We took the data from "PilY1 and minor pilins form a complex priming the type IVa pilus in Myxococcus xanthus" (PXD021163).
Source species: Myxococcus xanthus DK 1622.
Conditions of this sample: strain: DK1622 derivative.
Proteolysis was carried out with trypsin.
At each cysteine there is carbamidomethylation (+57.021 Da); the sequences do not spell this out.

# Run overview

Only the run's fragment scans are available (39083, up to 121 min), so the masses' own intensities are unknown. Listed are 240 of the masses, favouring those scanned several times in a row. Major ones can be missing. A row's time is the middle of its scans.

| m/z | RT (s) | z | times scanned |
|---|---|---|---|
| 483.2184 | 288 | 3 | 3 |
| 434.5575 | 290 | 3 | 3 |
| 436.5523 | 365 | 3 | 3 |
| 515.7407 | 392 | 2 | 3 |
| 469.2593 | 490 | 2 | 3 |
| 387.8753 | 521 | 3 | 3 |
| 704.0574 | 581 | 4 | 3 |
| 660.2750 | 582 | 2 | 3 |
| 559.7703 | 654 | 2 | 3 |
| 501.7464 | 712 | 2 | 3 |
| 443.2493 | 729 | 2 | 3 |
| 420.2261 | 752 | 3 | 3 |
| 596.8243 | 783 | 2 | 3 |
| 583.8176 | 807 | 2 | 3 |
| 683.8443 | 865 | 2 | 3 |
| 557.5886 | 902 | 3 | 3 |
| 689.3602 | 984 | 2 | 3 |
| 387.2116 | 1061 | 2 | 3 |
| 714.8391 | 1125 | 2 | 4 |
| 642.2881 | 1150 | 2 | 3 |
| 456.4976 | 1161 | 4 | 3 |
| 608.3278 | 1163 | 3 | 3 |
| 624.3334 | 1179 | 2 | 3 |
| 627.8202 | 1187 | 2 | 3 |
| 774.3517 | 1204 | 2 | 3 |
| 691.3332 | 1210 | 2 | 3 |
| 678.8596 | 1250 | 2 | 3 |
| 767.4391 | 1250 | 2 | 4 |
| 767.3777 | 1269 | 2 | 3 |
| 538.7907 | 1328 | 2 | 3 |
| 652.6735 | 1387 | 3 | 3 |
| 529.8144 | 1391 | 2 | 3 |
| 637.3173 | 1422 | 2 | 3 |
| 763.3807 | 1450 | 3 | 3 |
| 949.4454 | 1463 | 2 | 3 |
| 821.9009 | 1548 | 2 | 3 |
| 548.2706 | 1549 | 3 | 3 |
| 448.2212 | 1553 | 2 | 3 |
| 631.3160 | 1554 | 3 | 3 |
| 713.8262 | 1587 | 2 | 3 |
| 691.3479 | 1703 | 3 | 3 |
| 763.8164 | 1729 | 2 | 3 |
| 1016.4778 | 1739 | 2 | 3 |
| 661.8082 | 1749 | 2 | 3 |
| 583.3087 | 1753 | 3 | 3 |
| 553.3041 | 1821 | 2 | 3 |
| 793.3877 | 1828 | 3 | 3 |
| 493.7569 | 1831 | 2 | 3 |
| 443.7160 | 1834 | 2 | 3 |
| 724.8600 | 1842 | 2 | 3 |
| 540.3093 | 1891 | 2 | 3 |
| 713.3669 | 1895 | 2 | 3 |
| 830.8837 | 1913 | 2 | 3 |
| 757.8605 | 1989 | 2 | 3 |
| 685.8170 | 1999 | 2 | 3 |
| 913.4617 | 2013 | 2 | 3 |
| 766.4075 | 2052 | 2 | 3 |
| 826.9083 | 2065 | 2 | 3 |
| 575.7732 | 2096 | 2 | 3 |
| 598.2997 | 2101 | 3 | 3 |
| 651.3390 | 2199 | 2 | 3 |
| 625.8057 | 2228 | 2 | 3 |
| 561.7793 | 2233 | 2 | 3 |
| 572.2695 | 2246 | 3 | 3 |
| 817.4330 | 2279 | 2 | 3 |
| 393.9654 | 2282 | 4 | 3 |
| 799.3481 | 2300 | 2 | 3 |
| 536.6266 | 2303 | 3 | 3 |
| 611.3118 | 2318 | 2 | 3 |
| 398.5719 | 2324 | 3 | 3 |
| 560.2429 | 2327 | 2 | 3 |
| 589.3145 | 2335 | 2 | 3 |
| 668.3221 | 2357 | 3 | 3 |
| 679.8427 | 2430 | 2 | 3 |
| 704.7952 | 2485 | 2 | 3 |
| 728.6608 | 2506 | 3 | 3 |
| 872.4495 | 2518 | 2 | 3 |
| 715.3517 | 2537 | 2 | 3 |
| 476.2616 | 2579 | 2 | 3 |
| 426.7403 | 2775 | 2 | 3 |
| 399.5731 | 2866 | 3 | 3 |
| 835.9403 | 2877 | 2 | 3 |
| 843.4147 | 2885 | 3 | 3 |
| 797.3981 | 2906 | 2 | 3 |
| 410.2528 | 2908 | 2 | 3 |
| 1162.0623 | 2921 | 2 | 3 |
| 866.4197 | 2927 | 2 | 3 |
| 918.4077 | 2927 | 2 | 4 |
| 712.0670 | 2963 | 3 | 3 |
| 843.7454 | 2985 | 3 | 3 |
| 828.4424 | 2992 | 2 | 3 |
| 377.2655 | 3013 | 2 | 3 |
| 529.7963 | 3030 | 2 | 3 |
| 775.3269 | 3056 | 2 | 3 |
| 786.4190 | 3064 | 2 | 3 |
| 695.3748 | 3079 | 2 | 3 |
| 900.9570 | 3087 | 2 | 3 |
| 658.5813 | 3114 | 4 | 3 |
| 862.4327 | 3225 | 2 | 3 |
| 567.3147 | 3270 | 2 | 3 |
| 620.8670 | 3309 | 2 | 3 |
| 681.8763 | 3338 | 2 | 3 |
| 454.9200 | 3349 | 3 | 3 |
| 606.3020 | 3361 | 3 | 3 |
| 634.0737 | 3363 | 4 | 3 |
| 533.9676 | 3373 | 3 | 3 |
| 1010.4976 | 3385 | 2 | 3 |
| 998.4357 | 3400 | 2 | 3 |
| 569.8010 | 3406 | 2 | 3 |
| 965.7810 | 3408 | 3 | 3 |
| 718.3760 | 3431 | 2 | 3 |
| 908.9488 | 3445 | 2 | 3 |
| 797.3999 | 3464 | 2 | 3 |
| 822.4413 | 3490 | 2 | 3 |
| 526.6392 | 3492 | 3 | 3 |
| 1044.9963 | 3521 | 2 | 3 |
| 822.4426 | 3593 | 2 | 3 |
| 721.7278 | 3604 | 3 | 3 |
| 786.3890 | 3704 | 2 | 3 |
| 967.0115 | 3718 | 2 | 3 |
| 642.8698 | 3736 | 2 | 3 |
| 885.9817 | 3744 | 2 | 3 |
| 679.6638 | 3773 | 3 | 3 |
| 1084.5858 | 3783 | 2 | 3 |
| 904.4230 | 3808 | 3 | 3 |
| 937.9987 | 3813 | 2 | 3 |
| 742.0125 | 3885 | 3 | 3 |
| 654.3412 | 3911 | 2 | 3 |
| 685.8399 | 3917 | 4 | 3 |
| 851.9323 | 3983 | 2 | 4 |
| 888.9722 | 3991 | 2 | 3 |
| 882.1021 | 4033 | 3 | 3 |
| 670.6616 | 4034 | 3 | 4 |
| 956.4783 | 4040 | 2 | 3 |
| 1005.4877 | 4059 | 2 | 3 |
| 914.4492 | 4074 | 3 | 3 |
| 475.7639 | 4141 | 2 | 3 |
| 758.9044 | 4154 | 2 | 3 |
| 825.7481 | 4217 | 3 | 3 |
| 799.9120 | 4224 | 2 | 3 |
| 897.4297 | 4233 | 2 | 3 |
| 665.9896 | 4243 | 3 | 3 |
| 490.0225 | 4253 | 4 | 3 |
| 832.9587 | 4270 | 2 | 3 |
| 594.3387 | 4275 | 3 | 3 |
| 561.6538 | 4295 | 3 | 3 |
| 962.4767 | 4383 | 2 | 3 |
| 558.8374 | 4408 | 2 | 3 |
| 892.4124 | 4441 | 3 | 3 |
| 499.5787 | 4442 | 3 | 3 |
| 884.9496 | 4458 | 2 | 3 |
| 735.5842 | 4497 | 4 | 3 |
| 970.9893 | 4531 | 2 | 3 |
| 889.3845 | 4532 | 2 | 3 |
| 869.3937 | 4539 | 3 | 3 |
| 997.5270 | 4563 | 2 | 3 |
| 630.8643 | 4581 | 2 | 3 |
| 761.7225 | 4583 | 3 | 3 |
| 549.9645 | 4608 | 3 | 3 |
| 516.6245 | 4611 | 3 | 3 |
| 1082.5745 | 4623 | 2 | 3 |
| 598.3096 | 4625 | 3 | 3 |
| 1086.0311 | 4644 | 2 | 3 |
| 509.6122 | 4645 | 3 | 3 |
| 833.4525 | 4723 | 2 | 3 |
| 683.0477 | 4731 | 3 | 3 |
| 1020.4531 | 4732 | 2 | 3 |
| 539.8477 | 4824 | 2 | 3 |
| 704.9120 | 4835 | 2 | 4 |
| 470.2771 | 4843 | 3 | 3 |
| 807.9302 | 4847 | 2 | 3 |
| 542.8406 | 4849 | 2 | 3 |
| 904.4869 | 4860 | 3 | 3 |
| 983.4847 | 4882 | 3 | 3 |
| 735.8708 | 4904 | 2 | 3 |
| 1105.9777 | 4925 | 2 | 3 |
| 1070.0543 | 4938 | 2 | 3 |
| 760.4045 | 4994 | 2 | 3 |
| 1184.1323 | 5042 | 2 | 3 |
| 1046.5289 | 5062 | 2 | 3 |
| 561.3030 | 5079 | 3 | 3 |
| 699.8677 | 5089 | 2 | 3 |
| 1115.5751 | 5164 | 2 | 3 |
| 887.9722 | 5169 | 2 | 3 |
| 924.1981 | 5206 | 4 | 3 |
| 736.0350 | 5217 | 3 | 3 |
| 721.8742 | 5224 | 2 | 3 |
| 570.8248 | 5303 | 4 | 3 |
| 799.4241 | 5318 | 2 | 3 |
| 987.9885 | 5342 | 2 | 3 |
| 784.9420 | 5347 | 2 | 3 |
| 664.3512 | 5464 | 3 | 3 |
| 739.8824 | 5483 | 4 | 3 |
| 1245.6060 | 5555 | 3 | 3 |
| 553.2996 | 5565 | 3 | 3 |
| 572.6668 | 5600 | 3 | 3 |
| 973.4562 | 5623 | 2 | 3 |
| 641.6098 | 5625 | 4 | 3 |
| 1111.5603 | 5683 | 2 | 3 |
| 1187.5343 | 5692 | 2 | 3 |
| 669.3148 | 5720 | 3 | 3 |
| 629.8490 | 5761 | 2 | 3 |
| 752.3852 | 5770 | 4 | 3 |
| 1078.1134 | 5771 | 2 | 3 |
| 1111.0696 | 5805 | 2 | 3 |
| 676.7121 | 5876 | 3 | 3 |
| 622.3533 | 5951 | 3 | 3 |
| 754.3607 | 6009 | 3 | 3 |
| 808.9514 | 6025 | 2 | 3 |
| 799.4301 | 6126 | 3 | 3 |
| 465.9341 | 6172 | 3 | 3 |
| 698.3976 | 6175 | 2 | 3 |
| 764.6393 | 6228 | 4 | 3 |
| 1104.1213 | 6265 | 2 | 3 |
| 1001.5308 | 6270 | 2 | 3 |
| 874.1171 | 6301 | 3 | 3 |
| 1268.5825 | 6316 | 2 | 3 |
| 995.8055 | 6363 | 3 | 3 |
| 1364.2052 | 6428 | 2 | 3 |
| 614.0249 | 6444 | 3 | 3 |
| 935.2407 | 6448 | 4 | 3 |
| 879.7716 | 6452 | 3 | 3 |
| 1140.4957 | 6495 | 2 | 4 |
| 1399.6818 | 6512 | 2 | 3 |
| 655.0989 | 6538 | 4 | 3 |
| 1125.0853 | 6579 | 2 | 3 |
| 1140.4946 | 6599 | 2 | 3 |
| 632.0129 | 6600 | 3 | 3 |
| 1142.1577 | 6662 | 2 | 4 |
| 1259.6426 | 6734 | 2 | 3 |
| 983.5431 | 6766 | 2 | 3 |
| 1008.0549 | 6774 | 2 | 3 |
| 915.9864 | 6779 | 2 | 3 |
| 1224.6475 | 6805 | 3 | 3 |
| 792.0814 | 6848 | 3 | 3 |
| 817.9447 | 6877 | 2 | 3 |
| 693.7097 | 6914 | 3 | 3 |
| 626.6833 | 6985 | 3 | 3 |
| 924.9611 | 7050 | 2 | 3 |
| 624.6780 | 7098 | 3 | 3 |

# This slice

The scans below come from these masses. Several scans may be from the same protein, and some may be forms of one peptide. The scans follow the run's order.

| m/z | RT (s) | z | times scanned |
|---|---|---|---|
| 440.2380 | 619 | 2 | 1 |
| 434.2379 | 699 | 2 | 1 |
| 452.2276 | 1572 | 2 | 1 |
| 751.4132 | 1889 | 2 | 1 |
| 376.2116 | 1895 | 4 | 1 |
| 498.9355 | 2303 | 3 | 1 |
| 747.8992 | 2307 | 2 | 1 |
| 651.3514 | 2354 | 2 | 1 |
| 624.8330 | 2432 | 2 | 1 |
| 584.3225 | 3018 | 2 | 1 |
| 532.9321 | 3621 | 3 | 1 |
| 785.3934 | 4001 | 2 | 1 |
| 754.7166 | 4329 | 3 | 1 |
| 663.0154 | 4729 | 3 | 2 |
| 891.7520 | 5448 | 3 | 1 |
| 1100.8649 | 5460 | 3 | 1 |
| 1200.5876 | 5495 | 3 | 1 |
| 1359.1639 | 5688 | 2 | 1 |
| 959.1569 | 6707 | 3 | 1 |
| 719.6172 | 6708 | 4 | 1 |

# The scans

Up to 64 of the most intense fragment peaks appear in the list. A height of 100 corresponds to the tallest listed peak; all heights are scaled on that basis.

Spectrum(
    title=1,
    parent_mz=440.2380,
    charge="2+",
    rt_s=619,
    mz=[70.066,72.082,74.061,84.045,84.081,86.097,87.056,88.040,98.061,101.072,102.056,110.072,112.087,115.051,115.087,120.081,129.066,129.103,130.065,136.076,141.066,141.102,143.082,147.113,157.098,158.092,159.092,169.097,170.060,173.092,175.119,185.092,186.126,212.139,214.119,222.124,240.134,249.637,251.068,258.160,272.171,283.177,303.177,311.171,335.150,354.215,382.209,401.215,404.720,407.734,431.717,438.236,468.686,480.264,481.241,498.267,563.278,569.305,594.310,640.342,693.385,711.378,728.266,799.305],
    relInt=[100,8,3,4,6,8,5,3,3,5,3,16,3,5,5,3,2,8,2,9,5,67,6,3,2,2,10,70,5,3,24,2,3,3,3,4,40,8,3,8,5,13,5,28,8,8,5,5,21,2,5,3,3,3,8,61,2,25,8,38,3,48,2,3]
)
ID: APAAAPPER - almost certain, 99%
Labelled peaks:
imm. P: 70.066
b2: 169.097
a2: 141.102
y4: 498.267
y7: 711.378
b3: 240.134
y6: 640.342
b4: 311.171
y5: 569.305
y1: 175.119
y8(2+): 404.720
a4: 283.177
y4-17: 481.241
y4(2+): 249.637
a5: 354.215
int AA: 143.082
b5: 382.209
int AA-28: 115.087
y3: 401.215
b3-18: 222.124
imm. E-18: 84.045
imm. E: 102.056
a3: 212.139
imm. R-17: 112.087
int AAA: 214.119
y1-17: 158.092

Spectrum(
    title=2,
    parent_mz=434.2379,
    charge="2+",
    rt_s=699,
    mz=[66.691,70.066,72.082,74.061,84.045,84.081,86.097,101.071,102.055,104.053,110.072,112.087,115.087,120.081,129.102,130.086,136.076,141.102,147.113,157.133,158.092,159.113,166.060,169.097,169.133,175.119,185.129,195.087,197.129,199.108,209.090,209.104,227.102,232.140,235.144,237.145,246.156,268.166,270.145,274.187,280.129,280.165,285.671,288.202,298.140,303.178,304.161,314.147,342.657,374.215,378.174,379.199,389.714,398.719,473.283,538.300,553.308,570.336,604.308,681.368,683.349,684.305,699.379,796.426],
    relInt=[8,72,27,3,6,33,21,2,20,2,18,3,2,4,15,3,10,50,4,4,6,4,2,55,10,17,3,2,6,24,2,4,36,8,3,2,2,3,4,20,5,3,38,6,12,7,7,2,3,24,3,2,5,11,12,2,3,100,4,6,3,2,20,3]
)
ID: APEPVAAGR - almost certain, 99%
Labelled peaks:
y6: 570.336
imm. P: 70.066
b2: 169.097
a2: 141.102
y6(2+): 285.671
int PE: 227.102
imm. V: 72.082
y4: 374.215
int PE-28: 199.108
imm. E: 102.055
y7: 699.379
y1: 175.119
b3: 298.140
y5: 473.283
y8(2+): 398.719
int PV-28: 169.133
y2: 232.140
y3: 303.178
int PV: 197.129
imm. E-18: 84.045
y7-18: 681.368
y1-17: 158.092
b3-18: 280.129
y8-18(2+): 389.714
a3: 270.145
int PVA: 268.166
imm. R-17: 112.087
y8: 796.426
y6-17: 553.308
int PE-18: 209.090
y5(2+): 237.145

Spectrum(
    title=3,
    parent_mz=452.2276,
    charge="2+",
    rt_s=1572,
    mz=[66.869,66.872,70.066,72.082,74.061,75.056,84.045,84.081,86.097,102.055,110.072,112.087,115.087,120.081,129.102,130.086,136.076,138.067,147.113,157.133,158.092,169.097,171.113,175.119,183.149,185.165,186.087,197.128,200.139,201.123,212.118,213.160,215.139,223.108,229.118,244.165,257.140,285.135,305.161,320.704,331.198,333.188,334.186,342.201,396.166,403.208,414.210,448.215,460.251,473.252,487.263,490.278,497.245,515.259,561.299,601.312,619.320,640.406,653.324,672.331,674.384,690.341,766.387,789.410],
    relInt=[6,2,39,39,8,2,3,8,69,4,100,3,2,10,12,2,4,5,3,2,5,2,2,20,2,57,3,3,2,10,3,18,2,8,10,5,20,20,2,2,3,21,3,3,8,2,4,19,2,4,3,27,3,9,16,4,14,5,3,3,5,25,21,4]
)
ID: HFEPAFR - almost certain, 99%
Labelled peaks:
imm. H: 110.072
imm. P: 70.066
y4: 490.278
y6: 766.387
y1: 175.119
a2: 257.140
b2: 285.135
y5: 619.320
imm. F: 120.081
b3-18: 396.166
y1-17: 158.092
imm. E: 102.055
y4-17: 473.252
y5-18: 601.312
imm. R-17: 112.087
imm. E-18: 84.045
int PA: 169.097
y2-17: 305.161

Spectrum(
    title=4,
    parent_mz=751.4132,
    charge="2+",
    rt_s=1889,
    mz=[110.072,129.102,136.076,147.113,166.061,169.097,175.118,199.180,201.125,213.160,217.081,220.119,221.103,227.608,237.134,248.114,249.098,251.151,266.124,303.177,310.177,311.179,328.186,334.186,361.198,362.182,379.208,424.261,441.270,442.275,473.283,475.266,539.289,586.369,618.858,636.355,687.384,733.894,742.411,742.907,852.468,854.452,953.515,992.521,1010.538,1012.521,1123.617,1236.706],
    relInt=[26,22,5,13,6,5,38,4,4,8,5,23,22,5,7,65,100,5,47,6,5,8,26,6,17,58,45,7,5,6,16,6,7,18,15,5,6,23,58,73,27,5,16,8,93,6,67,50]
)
ID: QHLIGTHEIGLQR - almost certain, 99%
Labelled peaks:
b2-17: 249.098
y9: 1010.538
precursor-17(2+): 742.907
y10: 1123.617
b2-18: 248.114
b3-17: 362.182
precursor-18(2+): 742.411
y11: 1236.706
b2: 266.124
b3: 379.208
y1: 175.118
y7: 852.468
imm. H: 110.072
y5: 586.369
b3-18: 361.198
y8: 953.515
y4: 473.283
y11(2+): 618.858
y9-18: 992.521
y12(2+): 687.384
b4-17: 475.266
b9-17: 1012.521
y2: 303.177
int HL: 251.151

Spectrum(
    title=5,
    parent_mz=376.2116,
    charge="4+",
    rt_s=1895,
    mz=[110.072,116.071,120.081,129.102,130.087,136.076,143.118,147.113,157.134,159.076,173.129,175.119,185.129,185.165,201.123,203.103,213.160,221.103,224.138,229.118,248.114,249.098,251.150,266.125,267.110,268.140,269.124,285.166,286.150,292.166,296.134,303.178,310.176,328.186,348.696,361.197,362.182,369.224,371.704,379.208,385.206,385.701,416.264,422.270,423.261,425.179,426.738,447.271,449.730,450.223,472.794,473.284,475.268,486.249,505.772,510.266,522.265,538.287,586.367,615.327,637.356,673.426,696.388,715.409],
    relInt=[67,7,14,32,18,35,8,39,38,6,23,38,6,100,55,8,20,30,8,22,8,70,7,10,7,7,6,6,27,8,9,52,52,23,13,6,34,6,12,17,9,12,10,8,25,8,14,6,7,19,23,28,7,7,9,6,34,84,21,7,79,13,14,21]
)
Same neutral mass as scan 4, in a different charge state and at about the same time. Recurring here: that scan's b2, b3, y1, y2, y4 and y5.
ID: QHLIGTHEIGLQR - almost certain, 99%
Labelled peaks:
b2-17: 249.098
imm. H: 110.072
y2: 303.178
y1: 175.119
b3-17: 362.182
y4: 473.284
y2-17: 286.150
y6: 715.409
y5: 586.367
b8-17(2+): 450.223
b3: 379.208
y7(2+): 426.738
b7-17(2+): 385.701
y3: 416.264
b2: 266.125
y9(2+): 505.772
int GTH: 296.134
b7-18(2+): 385.206
b2-18: 248.114
int GTHE: 425.179
b4-17: 475.268
b8-18(2+): 449.730
b3-18: 361.197
y2-18: 285.166

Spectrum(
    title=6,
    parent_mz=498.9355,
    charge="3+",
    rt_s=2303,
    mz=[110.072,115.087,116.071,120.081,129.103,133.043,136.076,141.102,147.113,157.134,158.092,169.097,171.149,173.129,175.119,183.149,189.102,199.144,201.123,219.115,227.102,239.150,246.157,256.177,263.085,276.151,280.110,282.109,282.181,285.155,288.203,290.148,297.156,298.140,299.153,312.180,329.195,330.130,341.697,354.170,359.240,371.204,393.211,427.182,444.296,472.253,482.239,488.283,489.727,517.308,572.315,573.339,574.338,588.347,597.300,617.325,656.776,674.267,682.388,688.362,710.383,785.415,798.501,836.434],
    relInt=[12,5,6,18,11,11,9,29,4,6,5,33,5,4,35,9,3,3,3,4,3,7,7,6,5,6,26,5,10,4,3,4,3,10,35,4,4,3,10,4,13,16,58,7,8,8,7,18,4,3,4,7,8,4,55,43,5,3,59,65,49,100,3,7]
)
ID: VRDEPIPAEELAR - almost certain, 99%
Labelled peaks:
y7: 785.415
y6: 688.362
a6: 682.388
y7(2+): 393.211
b5: 597.300
b6: 710.383
y5: 617.325
y1: 175.119
b5(2+): 299.153
int PA: 169.097
int PA-28: 141.102
y4: 488.283
b2-17(2+): 120.081
b3: 371.204
y3: 359.240
int PAE: 298.140
int IPA: 282.181
y2: 246.157
int PAEE: 427.182
b4-18: 482.239
b2-17: 239.150
b2: 256.177
y1-17: 158.092
b5-18(2+): 290.148
int EP: 227.102
int AEE: 330.130

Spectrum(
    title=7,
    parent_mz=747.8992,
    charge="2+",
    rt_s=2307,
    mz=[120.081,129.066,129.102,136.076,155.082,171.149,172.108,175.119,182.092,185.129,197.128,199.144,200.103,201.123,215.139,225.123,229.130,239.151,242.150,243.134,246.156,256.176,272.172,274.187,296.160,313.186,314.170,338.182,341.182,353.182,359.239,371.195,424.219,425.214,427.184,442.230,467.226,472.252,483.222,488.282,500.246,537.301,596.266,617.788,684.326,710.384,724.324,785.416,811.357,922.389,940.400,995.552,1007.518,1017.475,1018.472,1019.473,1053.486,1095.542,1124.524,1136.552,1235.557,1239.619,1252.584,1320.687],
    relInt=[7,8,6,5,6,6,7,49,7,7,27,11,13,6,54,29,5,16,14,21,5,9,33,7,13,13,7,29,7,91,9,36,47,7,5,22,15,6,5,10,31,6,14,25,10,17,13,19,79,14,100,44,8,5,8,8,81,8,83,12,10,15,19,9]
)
The same neutral mass as scan 6, in a different charge state and at about the same time. Shared peaks include that scan's b2, b6, y1, y2, y3, y4 and y7.
ID: VRDEPIPAEELAR - almost certain, 99%
Labelled peaks:
y1: 175.119
y9: 995.552
b4: 500.246
y7: 785.416
b6: 710.384
b2-17: 239.151
y11: 1239.619
int ELA-18: 296.160
b10: 1136.552
y4: 488.282
b2: 256.176
y3: 359.239
b12: 1320.687
b9: 1007.518
int ELA: 314.170
a4: 472.252
y2: 246.156
int PAEE: 427.184
b4-17: 483.222
y2-17: 229.130
Likely also present: ELQALESQEEYR, charge 2, m/z 747.86; its peaks: b2 243.134, y2 338.182, b3 371.195, b4 442.230, y3 467.226, y4 596.266, y5 724.324, y6 811.357, y7 940.400, y8 1053.486, y9 1124.524, y10 1252.584

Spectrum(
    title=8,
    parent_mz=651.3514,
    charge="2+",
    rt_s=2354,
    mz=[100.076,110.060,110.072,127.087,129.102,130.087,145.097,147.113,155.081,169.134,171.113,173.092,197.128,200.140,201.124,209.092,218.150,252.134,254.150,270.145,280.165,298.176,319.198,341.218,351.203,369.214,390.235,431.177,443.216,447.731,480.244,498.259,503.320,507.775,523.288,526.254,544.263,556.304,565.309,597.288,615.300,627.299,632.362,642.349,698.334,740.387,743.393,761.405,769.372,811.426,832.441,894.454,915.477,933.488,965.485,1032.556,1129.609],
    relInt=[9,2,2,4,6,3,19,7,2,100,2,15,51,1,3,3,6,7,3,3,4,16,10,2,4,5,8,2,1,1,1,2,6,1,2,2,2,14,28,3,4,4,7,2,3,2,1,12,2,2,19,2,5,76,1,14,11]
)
ID: ATPVTAEELATAK - almost certain, 99%
Labelled peaks:
int PV-28: 169.134
y9: 933.488
int PV: 197.128
y11(2+): 565.309
a2: 145.097
y8: 832.441
int TPV: 298.176
b2: 173.092
y11-18(2+): 556.304
y10: 1032.556
y7: 761.405
y11: 1129.609
y3: 319.198
y4: 390.235
y6: 632.362
y1: 147.113
b3-18: 252.134
y1-18: 129.102
y2: 218.150
y5: 503.320
b4: 369.214
y9-18: 915.477
int TPV-18: 280.165
b4-18: 351.203
int PVTAEE: 627.299
y1-17: 130.087
b3: 270.145
y2-17: 201.124
int PVTAE: 498.259
a4: 341.218
int TAEE: 431.177
b2-18: 155.081
b9-18: 894.454
precursor-18(2+): 642.349
b6-18: 523.288
y7-18: 743.393
y2-18: 200.140
int AEEL: 443.216
y10-18(2+): 507.775

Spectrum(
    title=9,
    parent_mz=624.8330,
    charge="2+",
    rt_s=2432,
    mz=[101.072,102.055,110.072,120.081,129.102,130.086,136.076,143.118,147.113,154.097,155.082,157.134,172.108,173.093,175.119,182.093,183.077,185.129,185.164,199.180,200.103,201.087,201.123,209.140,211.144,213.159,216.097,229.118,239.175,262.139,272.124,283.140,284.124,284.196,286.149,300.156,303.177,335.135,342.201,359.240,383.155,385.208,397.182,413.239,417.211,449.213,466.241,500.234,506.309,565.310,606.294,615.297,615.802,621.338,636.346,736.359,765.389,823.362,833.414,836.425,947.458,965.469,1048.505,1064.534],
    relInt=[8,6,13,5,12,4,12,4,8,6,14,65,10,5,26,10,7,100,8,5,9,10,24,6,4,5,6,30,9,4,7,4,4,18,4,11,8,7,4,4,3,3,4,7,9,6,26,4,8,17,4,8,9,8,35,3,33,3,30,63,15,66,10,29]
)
ID: ALVEAEAVYQR - almost certain, 99%
Labelled peaks:
b2: 185.129
y8: 965.469
a2: 157.134
y7: 836.425
y5: 636.346
y6: 765.389
int VE: 229.118
y9: 1064.534
y1: 175.119
y3: 466.241
int VE-28: 201.123
b3: 284.196
y4: 565.310
y8-18: 947.458
imm. Y: 136.076
int VEA: 300.156
int EA: 201.087
int LV-28: 185.164
imm. Q: 101.072
y2: 303.177
b4: 413.239
int AEA: 272.124
int EA-18: 183.077
imm. E: 102.055
y3-17: 449.213
int LV: 213.159
int EA-28: 173.093
int LVE: 342.201
y2-17: 286.149
Likely also present: QATNPDDFALR, charge 2, m/z 624.30; its peaks: b2 200.103, y3 359.240, y4 506.309, y5 621.338, y6 736.359, y7 833.414, y9 1048.505

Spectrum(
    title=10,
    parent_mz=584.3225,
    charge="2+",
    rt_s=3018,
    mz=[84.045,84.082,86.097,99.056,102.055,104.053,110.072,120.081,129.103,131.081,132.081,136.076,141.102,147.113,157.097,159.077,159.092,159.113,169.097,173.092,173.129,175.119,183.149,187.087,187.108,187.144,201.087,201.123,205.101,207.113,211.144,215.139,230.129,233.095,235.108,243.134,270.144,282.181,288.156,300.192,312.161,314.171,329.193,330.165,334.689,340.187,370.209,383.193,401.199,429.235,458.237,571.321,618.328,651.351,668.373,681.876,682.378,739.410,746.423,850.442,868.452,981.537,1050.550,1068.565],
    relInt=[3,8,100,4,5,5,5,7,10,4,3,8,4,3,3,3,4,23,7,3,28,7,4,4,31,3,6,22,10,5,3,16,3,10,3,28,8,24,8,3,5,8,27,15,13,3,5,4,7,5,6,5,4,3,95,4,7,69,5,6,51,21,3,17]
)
ID: VSLEAPLEGPR - almost certain, 99%
Labelled peaks:
imm. L/I: 86.097
y6: 668.373
y7: 739.410
y8: 868.452
b2: 187.108
int LE: 243.134
int SL-28: 173.129
y3: 329.193
b3-18: 282.181
a2: 159.113
int SL: 201.123
y9: 981.537
y10: 1068.565
int LE-28: 215.139
int SLE: 330.165
y6(2+): 334.689
int LEA: 314.171
y1: 175.119
b2-18: 169.097
y8-18: 850.442
int EA: 201.087
y4: 458.237
imm. E: 102.055
y7(2+): 370.209
b4: 429.235
y5: 571.321
int PL-28: 183.149
int PLE: 340.187
y6-17: 651.351
y10-18: 1050.550
int PL: 211.144
b3: 300.192
int EA-28: 173.092
imm. E-18: 84.045

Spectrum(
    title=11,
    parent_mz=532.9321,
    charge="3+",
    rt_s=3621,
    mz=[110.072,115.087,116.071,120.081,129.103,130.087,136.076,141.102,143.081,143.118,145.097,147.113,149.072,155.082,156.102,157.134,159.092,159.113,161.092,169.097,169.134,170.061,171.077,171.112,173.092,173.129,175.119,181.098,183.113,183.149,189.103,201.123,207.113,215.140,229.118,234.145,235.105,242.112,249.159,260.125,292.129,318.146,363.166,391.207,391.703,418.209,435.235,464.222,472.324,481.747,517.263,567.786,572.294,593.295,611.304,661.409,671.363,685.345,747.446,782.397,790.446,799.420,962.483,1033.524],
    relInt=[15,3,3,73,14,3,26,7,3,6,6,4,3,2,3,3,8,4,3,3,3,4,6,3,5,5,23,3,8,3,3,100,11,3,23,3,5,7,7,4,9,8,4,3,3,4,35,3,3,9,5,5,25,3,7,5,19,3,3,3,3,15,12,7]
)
ID: DLFSTAYQVHPYR - almost certain, 99%
Labelled peaks:
a2: 201.123
imm. F: 120.081
y3: 435.235
imm. Y: 136.076
y4: 572.294
y1: 175.119
b2: 229.118
y5: 671.363
y6: 799.420
imm. H: 110.072
y7: 962.483
y7(2+): 481.747
int YQ: 292.129
int STA-18: 242.112
y8: 1033.524
y10(2+): 611.304
int TA-28: 145.097
y9(2+): 567.786
int TA: 173.092
y8(2+): 517.263
y3-17: 418.209
int STA: 260.125
int AYQ: 363.166
y6-17(2+): 391.703
y6-17: 782.397
int TA-18: 155.082

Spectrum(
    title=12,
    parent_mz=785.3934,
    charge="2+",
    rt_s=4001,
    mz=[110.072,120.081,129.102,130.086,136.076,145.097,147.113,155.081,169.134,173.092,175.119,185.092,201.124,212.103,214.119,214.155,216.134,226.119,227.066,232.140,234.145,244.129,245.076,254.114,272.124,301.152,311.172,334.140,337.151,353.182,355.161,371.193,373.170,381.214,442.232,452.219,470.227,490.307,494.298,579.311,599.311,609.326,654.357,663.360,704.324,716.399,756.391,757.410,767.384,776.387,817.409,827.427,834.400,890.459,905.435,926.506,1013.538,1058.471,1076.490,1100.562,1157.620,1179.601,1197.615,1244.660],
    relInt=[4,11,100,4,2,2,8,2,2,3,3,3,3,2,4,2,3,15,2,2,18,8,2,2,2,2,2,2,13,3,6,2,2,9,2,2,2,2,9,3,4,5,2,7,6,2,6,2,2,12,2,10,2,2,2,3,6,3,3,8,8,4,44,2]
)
ID: EDKPSSVAFDLFSK - almost certain, 99%
Labelled peaks:
y1-18: 129.102
y11: 1197.615
y2: 234.145
precursor-18(2+): 776.387
imm. F: 120.081
y7: 827.427
y4: 494.298
y3: 381.214
int DK: 244.129
y1: 147.113
y10: 1100.562
y12(2+): 663.360
y6: 756.391
y9: 1013.538
b3-18: 355.161
y5: 609.326
y1-17: 130.086
y11(2+): 599.311
y11-18: 1179.601
y2-18: 216.134
b10: 1076.490
y8: 926.506
b10-18: 1058.471
int PS: 185.092
a4: 442.232
b3: 373.170
int PSSV: 371.193
b4-18: 452.219
y12-18(2+): 654.357
int AFD: 334.140
b2: 245.076
b2-18: 227.066
int PSS-18: 254.114
b4: 470.227
int PSS: 272.124

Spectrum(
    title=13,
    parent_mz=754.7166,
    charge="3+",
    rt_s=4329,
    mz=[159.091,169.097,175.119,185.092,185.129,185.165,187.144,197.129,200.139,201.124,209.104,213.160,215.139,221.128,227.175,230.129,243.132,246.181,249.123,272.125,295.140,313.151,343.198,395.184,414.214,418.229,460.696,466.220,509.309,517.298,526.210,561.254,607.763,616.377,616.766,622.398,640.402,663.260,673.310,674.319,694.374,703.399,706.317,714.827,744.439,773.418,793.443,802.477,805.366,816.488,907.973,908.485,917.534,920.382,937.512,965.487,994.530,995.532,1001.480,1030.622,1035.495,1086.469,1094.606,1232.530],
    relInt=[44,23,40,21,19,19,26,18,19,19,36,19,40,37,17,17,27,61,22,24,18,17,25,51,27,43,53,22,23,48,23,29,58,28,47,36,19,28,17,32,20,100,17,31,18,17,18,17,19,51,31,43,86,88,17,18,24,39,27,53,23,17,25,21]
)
ID: AWHAAHMDPSQLTLSVVGDVK - almost certain, 99%
Labelled peaks:
y7: 703.399
b8: 920.382
y9: 917.534
y2: 246.181
b11-18(2+): 607.763
y10: 1030.622
b8(2+): 460.696
b3: 395.184
y8: 816.488
y5: 517.298
b11(2+): 616.766
imm. W: 159.091
y4: 418.229
int LT: 215.139
int HA: 209.104
b6: 674.319
b13-18(2+): 714.827
y6: 616.377
int LT-28: 187.144
y3-18: 343.198
int VGD: 272.125
b4: 466.220
int PS: 185.092
b11: 1232.530
int LS: 201.124
b7: 805.366
int LT-18: 197.129
int PSQ-18: 295.140
b12(2+): 673.310
b10-18: 1086.469
a2: 230.129
int PSQ: 313.151

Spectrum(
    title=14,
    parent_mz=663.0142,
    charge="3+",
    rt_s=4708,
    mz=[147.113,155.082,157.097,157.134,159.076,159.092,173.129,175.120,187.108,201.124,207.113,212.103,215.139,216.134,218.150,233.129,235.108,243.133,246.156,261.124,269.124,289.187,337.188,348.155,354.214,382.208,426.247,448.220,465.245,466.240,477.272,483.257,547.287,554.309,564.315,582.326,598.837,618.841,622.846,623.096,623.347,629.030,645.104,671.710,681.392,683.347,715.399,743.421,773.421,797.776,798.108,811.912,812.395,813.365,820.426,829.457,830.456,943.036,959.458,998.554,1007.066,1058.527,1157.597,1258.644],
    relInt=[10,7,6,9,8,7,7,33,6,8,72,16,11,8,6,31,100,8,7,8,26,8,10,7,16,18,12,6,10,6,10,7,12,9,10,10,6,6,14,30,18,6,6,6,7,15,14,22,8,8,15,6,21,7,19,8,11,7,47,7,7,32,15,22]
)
ID: YALPNGLTVVFEEQHAAK - almost certain, 99%
Labelled peaks:
b2: 235.108
a2: 207.113
y8: 959.458
y9: 1058.527
int PNG: 269.124
y11: 1258.644
y7: 812.395
y15(2+): 820.426
int LPNG: 382.208
int PN: 212.103
y10: 1157.597
y6: 683.347
y4: 426.247
y15(3+): 547.287
int LT: 215.139
int PNGLTV: 582.326
y1: 147.113
y5: 554.309
y2-17: 201.124
y3: 289.187
int PNGLT: 483.257
y15-17(2+): 811.912
y2: 218.150

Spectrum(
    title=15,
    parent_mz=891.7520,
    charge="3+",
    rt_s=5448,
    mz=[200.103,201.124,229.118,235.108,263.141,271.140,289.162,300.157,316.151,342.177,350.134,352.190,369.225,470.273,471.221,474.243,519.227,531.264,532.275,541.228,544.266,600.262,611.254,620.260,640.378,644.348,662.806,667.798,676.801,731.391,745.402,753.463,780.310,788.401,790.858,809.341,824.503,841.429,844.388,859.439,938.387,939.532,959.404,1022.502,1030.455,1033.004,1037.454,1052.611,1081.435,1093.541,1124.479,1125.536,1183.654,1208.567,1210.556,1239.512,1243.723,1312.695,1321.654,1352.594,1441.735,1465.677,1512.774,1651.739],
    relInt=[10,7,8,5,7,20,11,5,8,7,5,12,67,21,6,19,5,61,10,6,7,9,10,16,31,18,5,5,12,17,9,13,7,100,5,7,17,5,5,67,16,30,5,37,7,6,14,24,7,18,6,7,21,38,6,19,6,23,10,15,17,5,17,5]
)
ID: GTPTHDAEEVSDLIDAYAGSLGGQGGR - almost certain, 99%
Labelled peaks:
y9: 788.401
y10: 859.439
y6: 531.264
y13: 1208.567
y11: 1022.502
y5: 474.243
b12: 1239.512
y7: 644.348
y12: 1093.541
b12(2+): 620.260
b9: 938.387
b13: 1352.594
b10: 1037.454
b13(2+): 676.801
y3: 289.162
b12-18(2+): 611.254
y14: 1321.654
int EVS: 316.151
int EV: 229.118
b8: 809.341
int SL: 201.124
y21(2+): 1033.004
b11: 1124.479
b13-18(2+): 667.798
int TPT: 300.157
b15(2+): 790.858
b16: 1651.739
b14: 1465.677
int AY: 235.108
b10(2+): 519.227
int DAY: 350.134
y10-18: 841.429

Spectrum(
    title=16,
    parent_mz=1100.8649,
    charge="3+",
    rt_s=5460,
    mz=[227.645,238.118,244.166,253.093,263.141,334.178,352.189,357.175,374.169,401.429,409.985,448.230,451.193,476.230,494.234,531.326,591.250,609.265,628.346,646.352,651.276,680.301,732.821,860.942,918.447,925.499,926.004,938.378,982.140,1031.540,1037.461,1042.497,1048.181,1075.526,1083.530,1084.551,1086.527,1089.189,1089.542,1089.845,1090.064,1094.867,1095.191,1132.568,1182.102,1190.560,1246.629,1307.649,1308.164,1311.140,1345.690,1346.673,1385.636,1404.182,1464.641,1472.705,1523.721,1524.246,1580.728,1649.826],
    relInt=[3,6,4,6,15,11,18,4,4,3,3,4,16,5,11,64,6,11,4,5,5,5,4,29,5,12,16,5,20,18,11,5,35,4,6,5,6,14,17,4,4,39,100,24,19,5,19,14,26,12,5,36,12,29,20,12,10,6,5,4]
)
Relative to scan 15, the neutral mass is about 627.34 Da heavier. The peaks in common include that scan's b9 and b10. Shifted by that mass, divided by the ion's charge: scan 15's y11 to 1649.826 (y17 here), y21(2+) to 1346.673 (y27(2+) here).
ID: GTPTHDAEEVSDLIDAYAGSLGGQGGRN[Deamidated]SVGLR - highly likely, 90%
Labelled peaks:
precursor-17(3+): 1095.191
y5: 531.326
precursor-18(3+): 1094.867
y27(2+): 1346.673
y31(3+): 1048.181
y28(2+): 1404.182
y18(2+): 860.942
y23(2+): 1132.568
y25(2+): 1246.629
y24(2+): 1182.102
y21(2+): 1031.540
int PTHD: 451.193
y29(2+): 1472.705
b28(2+): 1385.636
y26(2+): 1311.140
b6: 609.265
b10: 1037.461
b5: 494.234
b3-18: 238.118
int HD: 253.093
b6-18: 591.250
y19(2+): 918.447
y11-17: 1084.551
int PTHDAE: 651.276
b5-18: 476.230
y6: 646.352
b7: 680.301
b9: 938.378
b15: 1580.728
b4: 357.175
y17: 1649.826
y6-18: 628.346

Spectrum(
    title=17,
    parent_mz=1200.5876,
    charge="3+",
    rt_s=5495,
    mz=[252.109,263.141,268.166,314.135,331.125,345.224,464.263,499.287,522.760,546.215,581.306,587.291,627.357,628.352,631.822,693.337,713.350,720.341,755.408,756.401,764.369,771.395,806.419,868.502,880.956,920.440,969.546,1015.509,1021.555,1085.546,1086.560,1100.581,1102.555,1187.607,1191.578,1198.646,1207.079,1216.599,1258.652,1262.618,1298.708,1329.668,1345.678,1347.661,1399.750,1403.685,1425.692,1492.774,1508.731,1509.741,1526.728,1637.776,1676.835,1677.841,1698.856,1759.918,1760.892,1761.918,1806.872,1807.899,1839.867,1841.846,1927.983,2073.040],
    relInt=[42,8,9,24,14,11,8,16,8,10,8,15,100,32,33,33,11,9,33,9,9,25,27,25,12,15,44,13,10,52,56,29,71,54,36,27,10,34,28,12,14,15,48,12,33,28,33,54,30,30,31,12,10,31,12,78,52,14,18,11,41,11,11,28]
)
ID: HNLVNDIHTFAYTPTDPGLFSASMTLQPANAVR picked at isotope +1 - highly likely, 90%
Labelled peaks:
y6: 627.357
y17: 1759.918
y14: 1492.774
y11: 1187.607
y13: 1345.678
y9: 969.546
b2: 252.109
b16: 1839.867
b10: 1191.578
y7: 755.408
b12: 1425.692
b6: 693.337
b11(2+): 631.822
b13: 1526.728
b13-17: 1509.741
b13-18: 1508.731
y10: 1100.581
y12: 1258.652
y20: 2073.040
b7: 806.419
y8: 868.502
int PTD: 314.135
b16(2+): 920.440
b10-18(2+): 587.291
b11: 1262.618
b12(2+): 713.350
y3: 345.224
int PGL: 268.166
b9(2+): 522.760
b4: 464.263

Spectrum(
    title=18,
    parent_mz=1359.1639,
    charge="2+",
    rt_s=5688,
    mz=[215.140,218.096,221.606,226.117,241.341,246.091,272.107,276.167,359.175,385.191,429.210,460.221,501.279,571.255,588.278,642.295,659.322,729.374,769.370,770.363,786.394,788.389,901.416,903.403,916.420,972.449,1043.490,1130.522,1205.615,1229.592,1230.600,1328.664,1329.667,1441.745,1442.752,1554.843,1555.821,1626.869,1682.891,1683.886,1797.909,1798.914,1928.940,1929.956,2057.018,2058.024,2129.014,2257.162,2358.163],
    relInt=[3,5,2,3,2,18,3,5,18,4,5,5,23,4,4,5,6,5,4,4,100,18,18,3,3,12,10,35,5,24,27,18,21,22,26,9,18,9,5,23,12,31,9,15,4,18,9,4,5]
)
ID: no reliable match

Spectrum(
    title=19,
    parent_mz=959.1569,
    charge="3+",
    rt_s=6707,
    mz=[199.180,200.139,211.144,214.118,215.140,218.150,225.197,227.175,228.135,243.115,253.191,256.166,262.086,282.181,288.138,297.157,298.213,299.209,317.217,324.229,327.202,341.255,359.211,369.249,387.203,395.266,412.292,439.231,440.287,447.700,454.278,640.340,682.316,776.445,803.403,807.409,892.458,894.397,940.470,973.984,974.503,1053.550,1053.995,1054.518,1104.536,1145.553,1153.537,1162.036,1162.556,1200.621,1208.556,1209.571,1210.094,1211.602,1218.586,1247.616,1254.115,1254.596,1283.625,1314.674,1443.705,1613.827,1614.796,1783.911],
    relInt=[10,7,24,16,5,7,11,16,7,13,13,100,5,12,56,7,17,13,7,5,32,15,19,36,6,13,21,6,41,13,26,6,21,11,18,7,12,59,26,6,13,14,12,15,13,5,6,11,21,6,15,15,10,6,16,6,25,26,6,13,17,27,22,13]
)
ID: AALLALDTCYGLGLENFLHYADHVAK - almost certain, 99%
Labelled peaks:
b3: 256.166
b5: 440.287
b4: 369.249
y14: 1613.827
y4: 454.278
y8: 940.470
y22(2+): 1254.115
a5: 412.292
y7: 803.403
y12: 1443.705
int ALL: 298.213
int LL: 227.175
y21(2+): 1218.586
a4: 341.255
y21-18(2+): 1209.571
y9: 1053.550
y3-18: 299.209
y19(2+): 1104.536
y16: 1783.911
y11: 1314.674
y18(2+): 1053.995
y16(2+): 892.458
y20(2+): 1162.036
int LL-28: 199.180
y21-17(2+): 1210.094
int GLG: 228.135
y2: 218.150
y3: 317.217
y2-18: 200.139
y14(2+): 807.409
y10: 1200.621
y6: 640.340
y17(2+): 973.984
y20-17(2+): 1153.537
b22(2+): 1211.602
b21-17(2+): 1145.553
int TC: 262.086

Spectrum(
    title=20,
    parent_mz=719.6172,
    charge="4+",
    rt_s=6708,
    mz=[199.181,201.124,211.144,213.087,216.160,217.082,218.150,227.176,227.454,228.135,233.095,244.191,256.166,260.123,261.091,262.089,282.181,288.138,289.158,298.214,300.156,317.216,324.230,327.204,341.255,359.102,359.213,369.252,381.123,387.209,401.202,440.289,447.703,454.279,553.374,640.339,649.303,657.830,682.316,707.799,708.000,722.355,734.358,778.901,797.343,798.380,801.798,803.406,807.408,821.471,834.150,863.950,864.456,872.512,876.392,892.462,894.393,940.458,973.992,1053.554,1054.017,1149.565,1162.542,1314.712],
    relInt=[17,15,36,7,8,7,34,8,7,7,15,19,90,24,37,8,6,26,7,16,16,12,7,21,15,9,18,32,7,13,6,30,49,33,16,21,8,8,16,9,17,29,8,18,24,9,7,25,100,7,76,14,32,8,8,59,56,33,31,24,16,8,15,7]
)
Same neutral mass as scan 19, in a different charge state and at about the same time. Shared peaks include that scan's y6, y7, y8, y9, y14(2+), y16(2+), y17(2+) and y18(2+).
ID: AALLALDTCYGLGLENFLHYADHVAK - almost certain, 99%
Labelled peaks:
y14(2+): 807.408
b3: 256.166
y16(2+): 892.462
y2: 218.150
y8: 940.458
y4: 454.279
b4: 369.252
y17(2+): 973.992
b5: 440.289
y12(2+): 722.355
y7: 803.406
y9: 1053.554
y6: 640.339
y13(2+): 778.901
int LL-28: 199.181
y18(2+): 1054.017
b6: 553.374
int ALD: 300.156
int ALL: 298.214
a4: 341.255
y2-17: 201.124
y15(2+): 863.950
y3: 317.216
int LL: 227.176
b11: 1149.565
y11(2+): 657.830
int GLG: 228.135
int CYG: 381.123
int DT: 217.082
int ALDT: 401.202

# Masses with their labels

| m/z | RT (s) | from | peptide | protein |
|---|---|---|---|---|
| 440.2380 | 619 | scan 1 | APAAAPPER | Peptidase, M16 (Pitrilysin) family (Q1DD72) |
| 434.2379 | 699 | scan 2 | APEPVAAGR | Peptidase, M16 (Pitrilysin) family (Q1DD72) |
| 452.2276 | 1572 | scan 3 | HFEPAFR | Peptidase, M16 (Pitrilysin) family (Q1DD72) |
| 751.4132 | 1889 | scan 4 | QHLIGTHEIGLQR | Peptidase, M16 (Pitrilysin) family (Q1DD72) |
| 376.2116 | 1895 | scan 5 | QHLIGTHEIGLQR | Peptidase, M16 (Pitrilysin) family (Q1DD72) |
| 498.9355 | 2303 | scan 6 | VRDEPIPAEELAR | Peptidase, M16 (Pitrilysin) family (Q1DD72) |
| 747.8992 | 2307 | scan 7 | VRDEPIPAEELAR | Peptidase, M16 (Pitrilysin) family (Q1DD72) |
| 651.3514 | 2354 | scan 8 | ATPVTAEELATAK | Peptidase, M16 (Pitrilysin) family (Q1DD72) |
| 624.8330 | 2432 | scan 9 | ALVEAEAVYQR | Peptidase, M16 (Pitrilysin) family (Q1DD72) |
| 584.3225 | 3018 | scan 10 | VSLEAPLEGPR | Peptidase, M16 (Pitrilysin) family (Q1DD72) |
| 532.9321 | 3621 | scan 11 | DLFSTAYQVHPYR | Peptidase, M16 (Pitrilysin) family (Q1DD72) |
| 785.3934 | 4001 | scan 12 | EDKPSSVAFDLFSK | Peptidase, M16 (Pitrilysin) family (Q1DD72) |
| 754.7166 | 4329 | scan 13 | AWHAAHMDPSQLTLSVVGDVK | Peptidase, M16 (Pitrilysin) family (Q1DD72) |
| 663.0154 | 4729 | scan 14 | YALPNGLTVVFEEQHAAK | Peptidase, M16 (Pitrilysin) family (Q1DD72) |
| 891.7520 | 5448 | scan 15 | GTPTHDAEEVSDLIDAYAGSLGGQGGR | Peptidase, M16 (Pitrilysin) family (Q1DD72) |
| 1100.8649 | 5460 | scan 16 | GTPTHDAEEVSDLIDAYAGSLGGQGGRN[Deamidated]SVGLR | Peptidase, M16 (Pitrilysin) family (Q1DD72) |
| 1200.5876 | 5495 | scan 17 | HNLVNDIHTFAYTPTDPGLFSASMTLQPANAVR picked at isotope +1 | Peptidase, M16 (Pitrilysin) family (Q1DD72) |
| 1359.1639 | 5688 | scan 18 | no label | - |
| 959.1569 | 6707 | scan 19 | AALLALDTCYGLGLENFLHYADHVAK | Peptidase, M16 (Pitrilysin) family (Q1DD72) |
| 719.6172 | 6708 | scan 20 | AALLALDTCYGLGLENFLHYADHVAK | Peptidase, M16 (Pitrilysin) family (Q1DD72) |

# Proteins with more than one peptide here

- Scans 1, 2, 3, 4, 5, 6, 7, 8, 9, 10, 11, 12, 13, 14, 15, 16, 17, 19 and 20: 16 peptides of Peptidase, M16 (Pitrilysin) family (MXAN_1141, Q1DD72). These scans cover residues 72-89, 208-220, 287-295, 349-381, 395-418, 496-504, 582-614, 621-627, 658-671, 700-720, 745-755, 851-863, 866-878 and 883-908 of its 934 residues.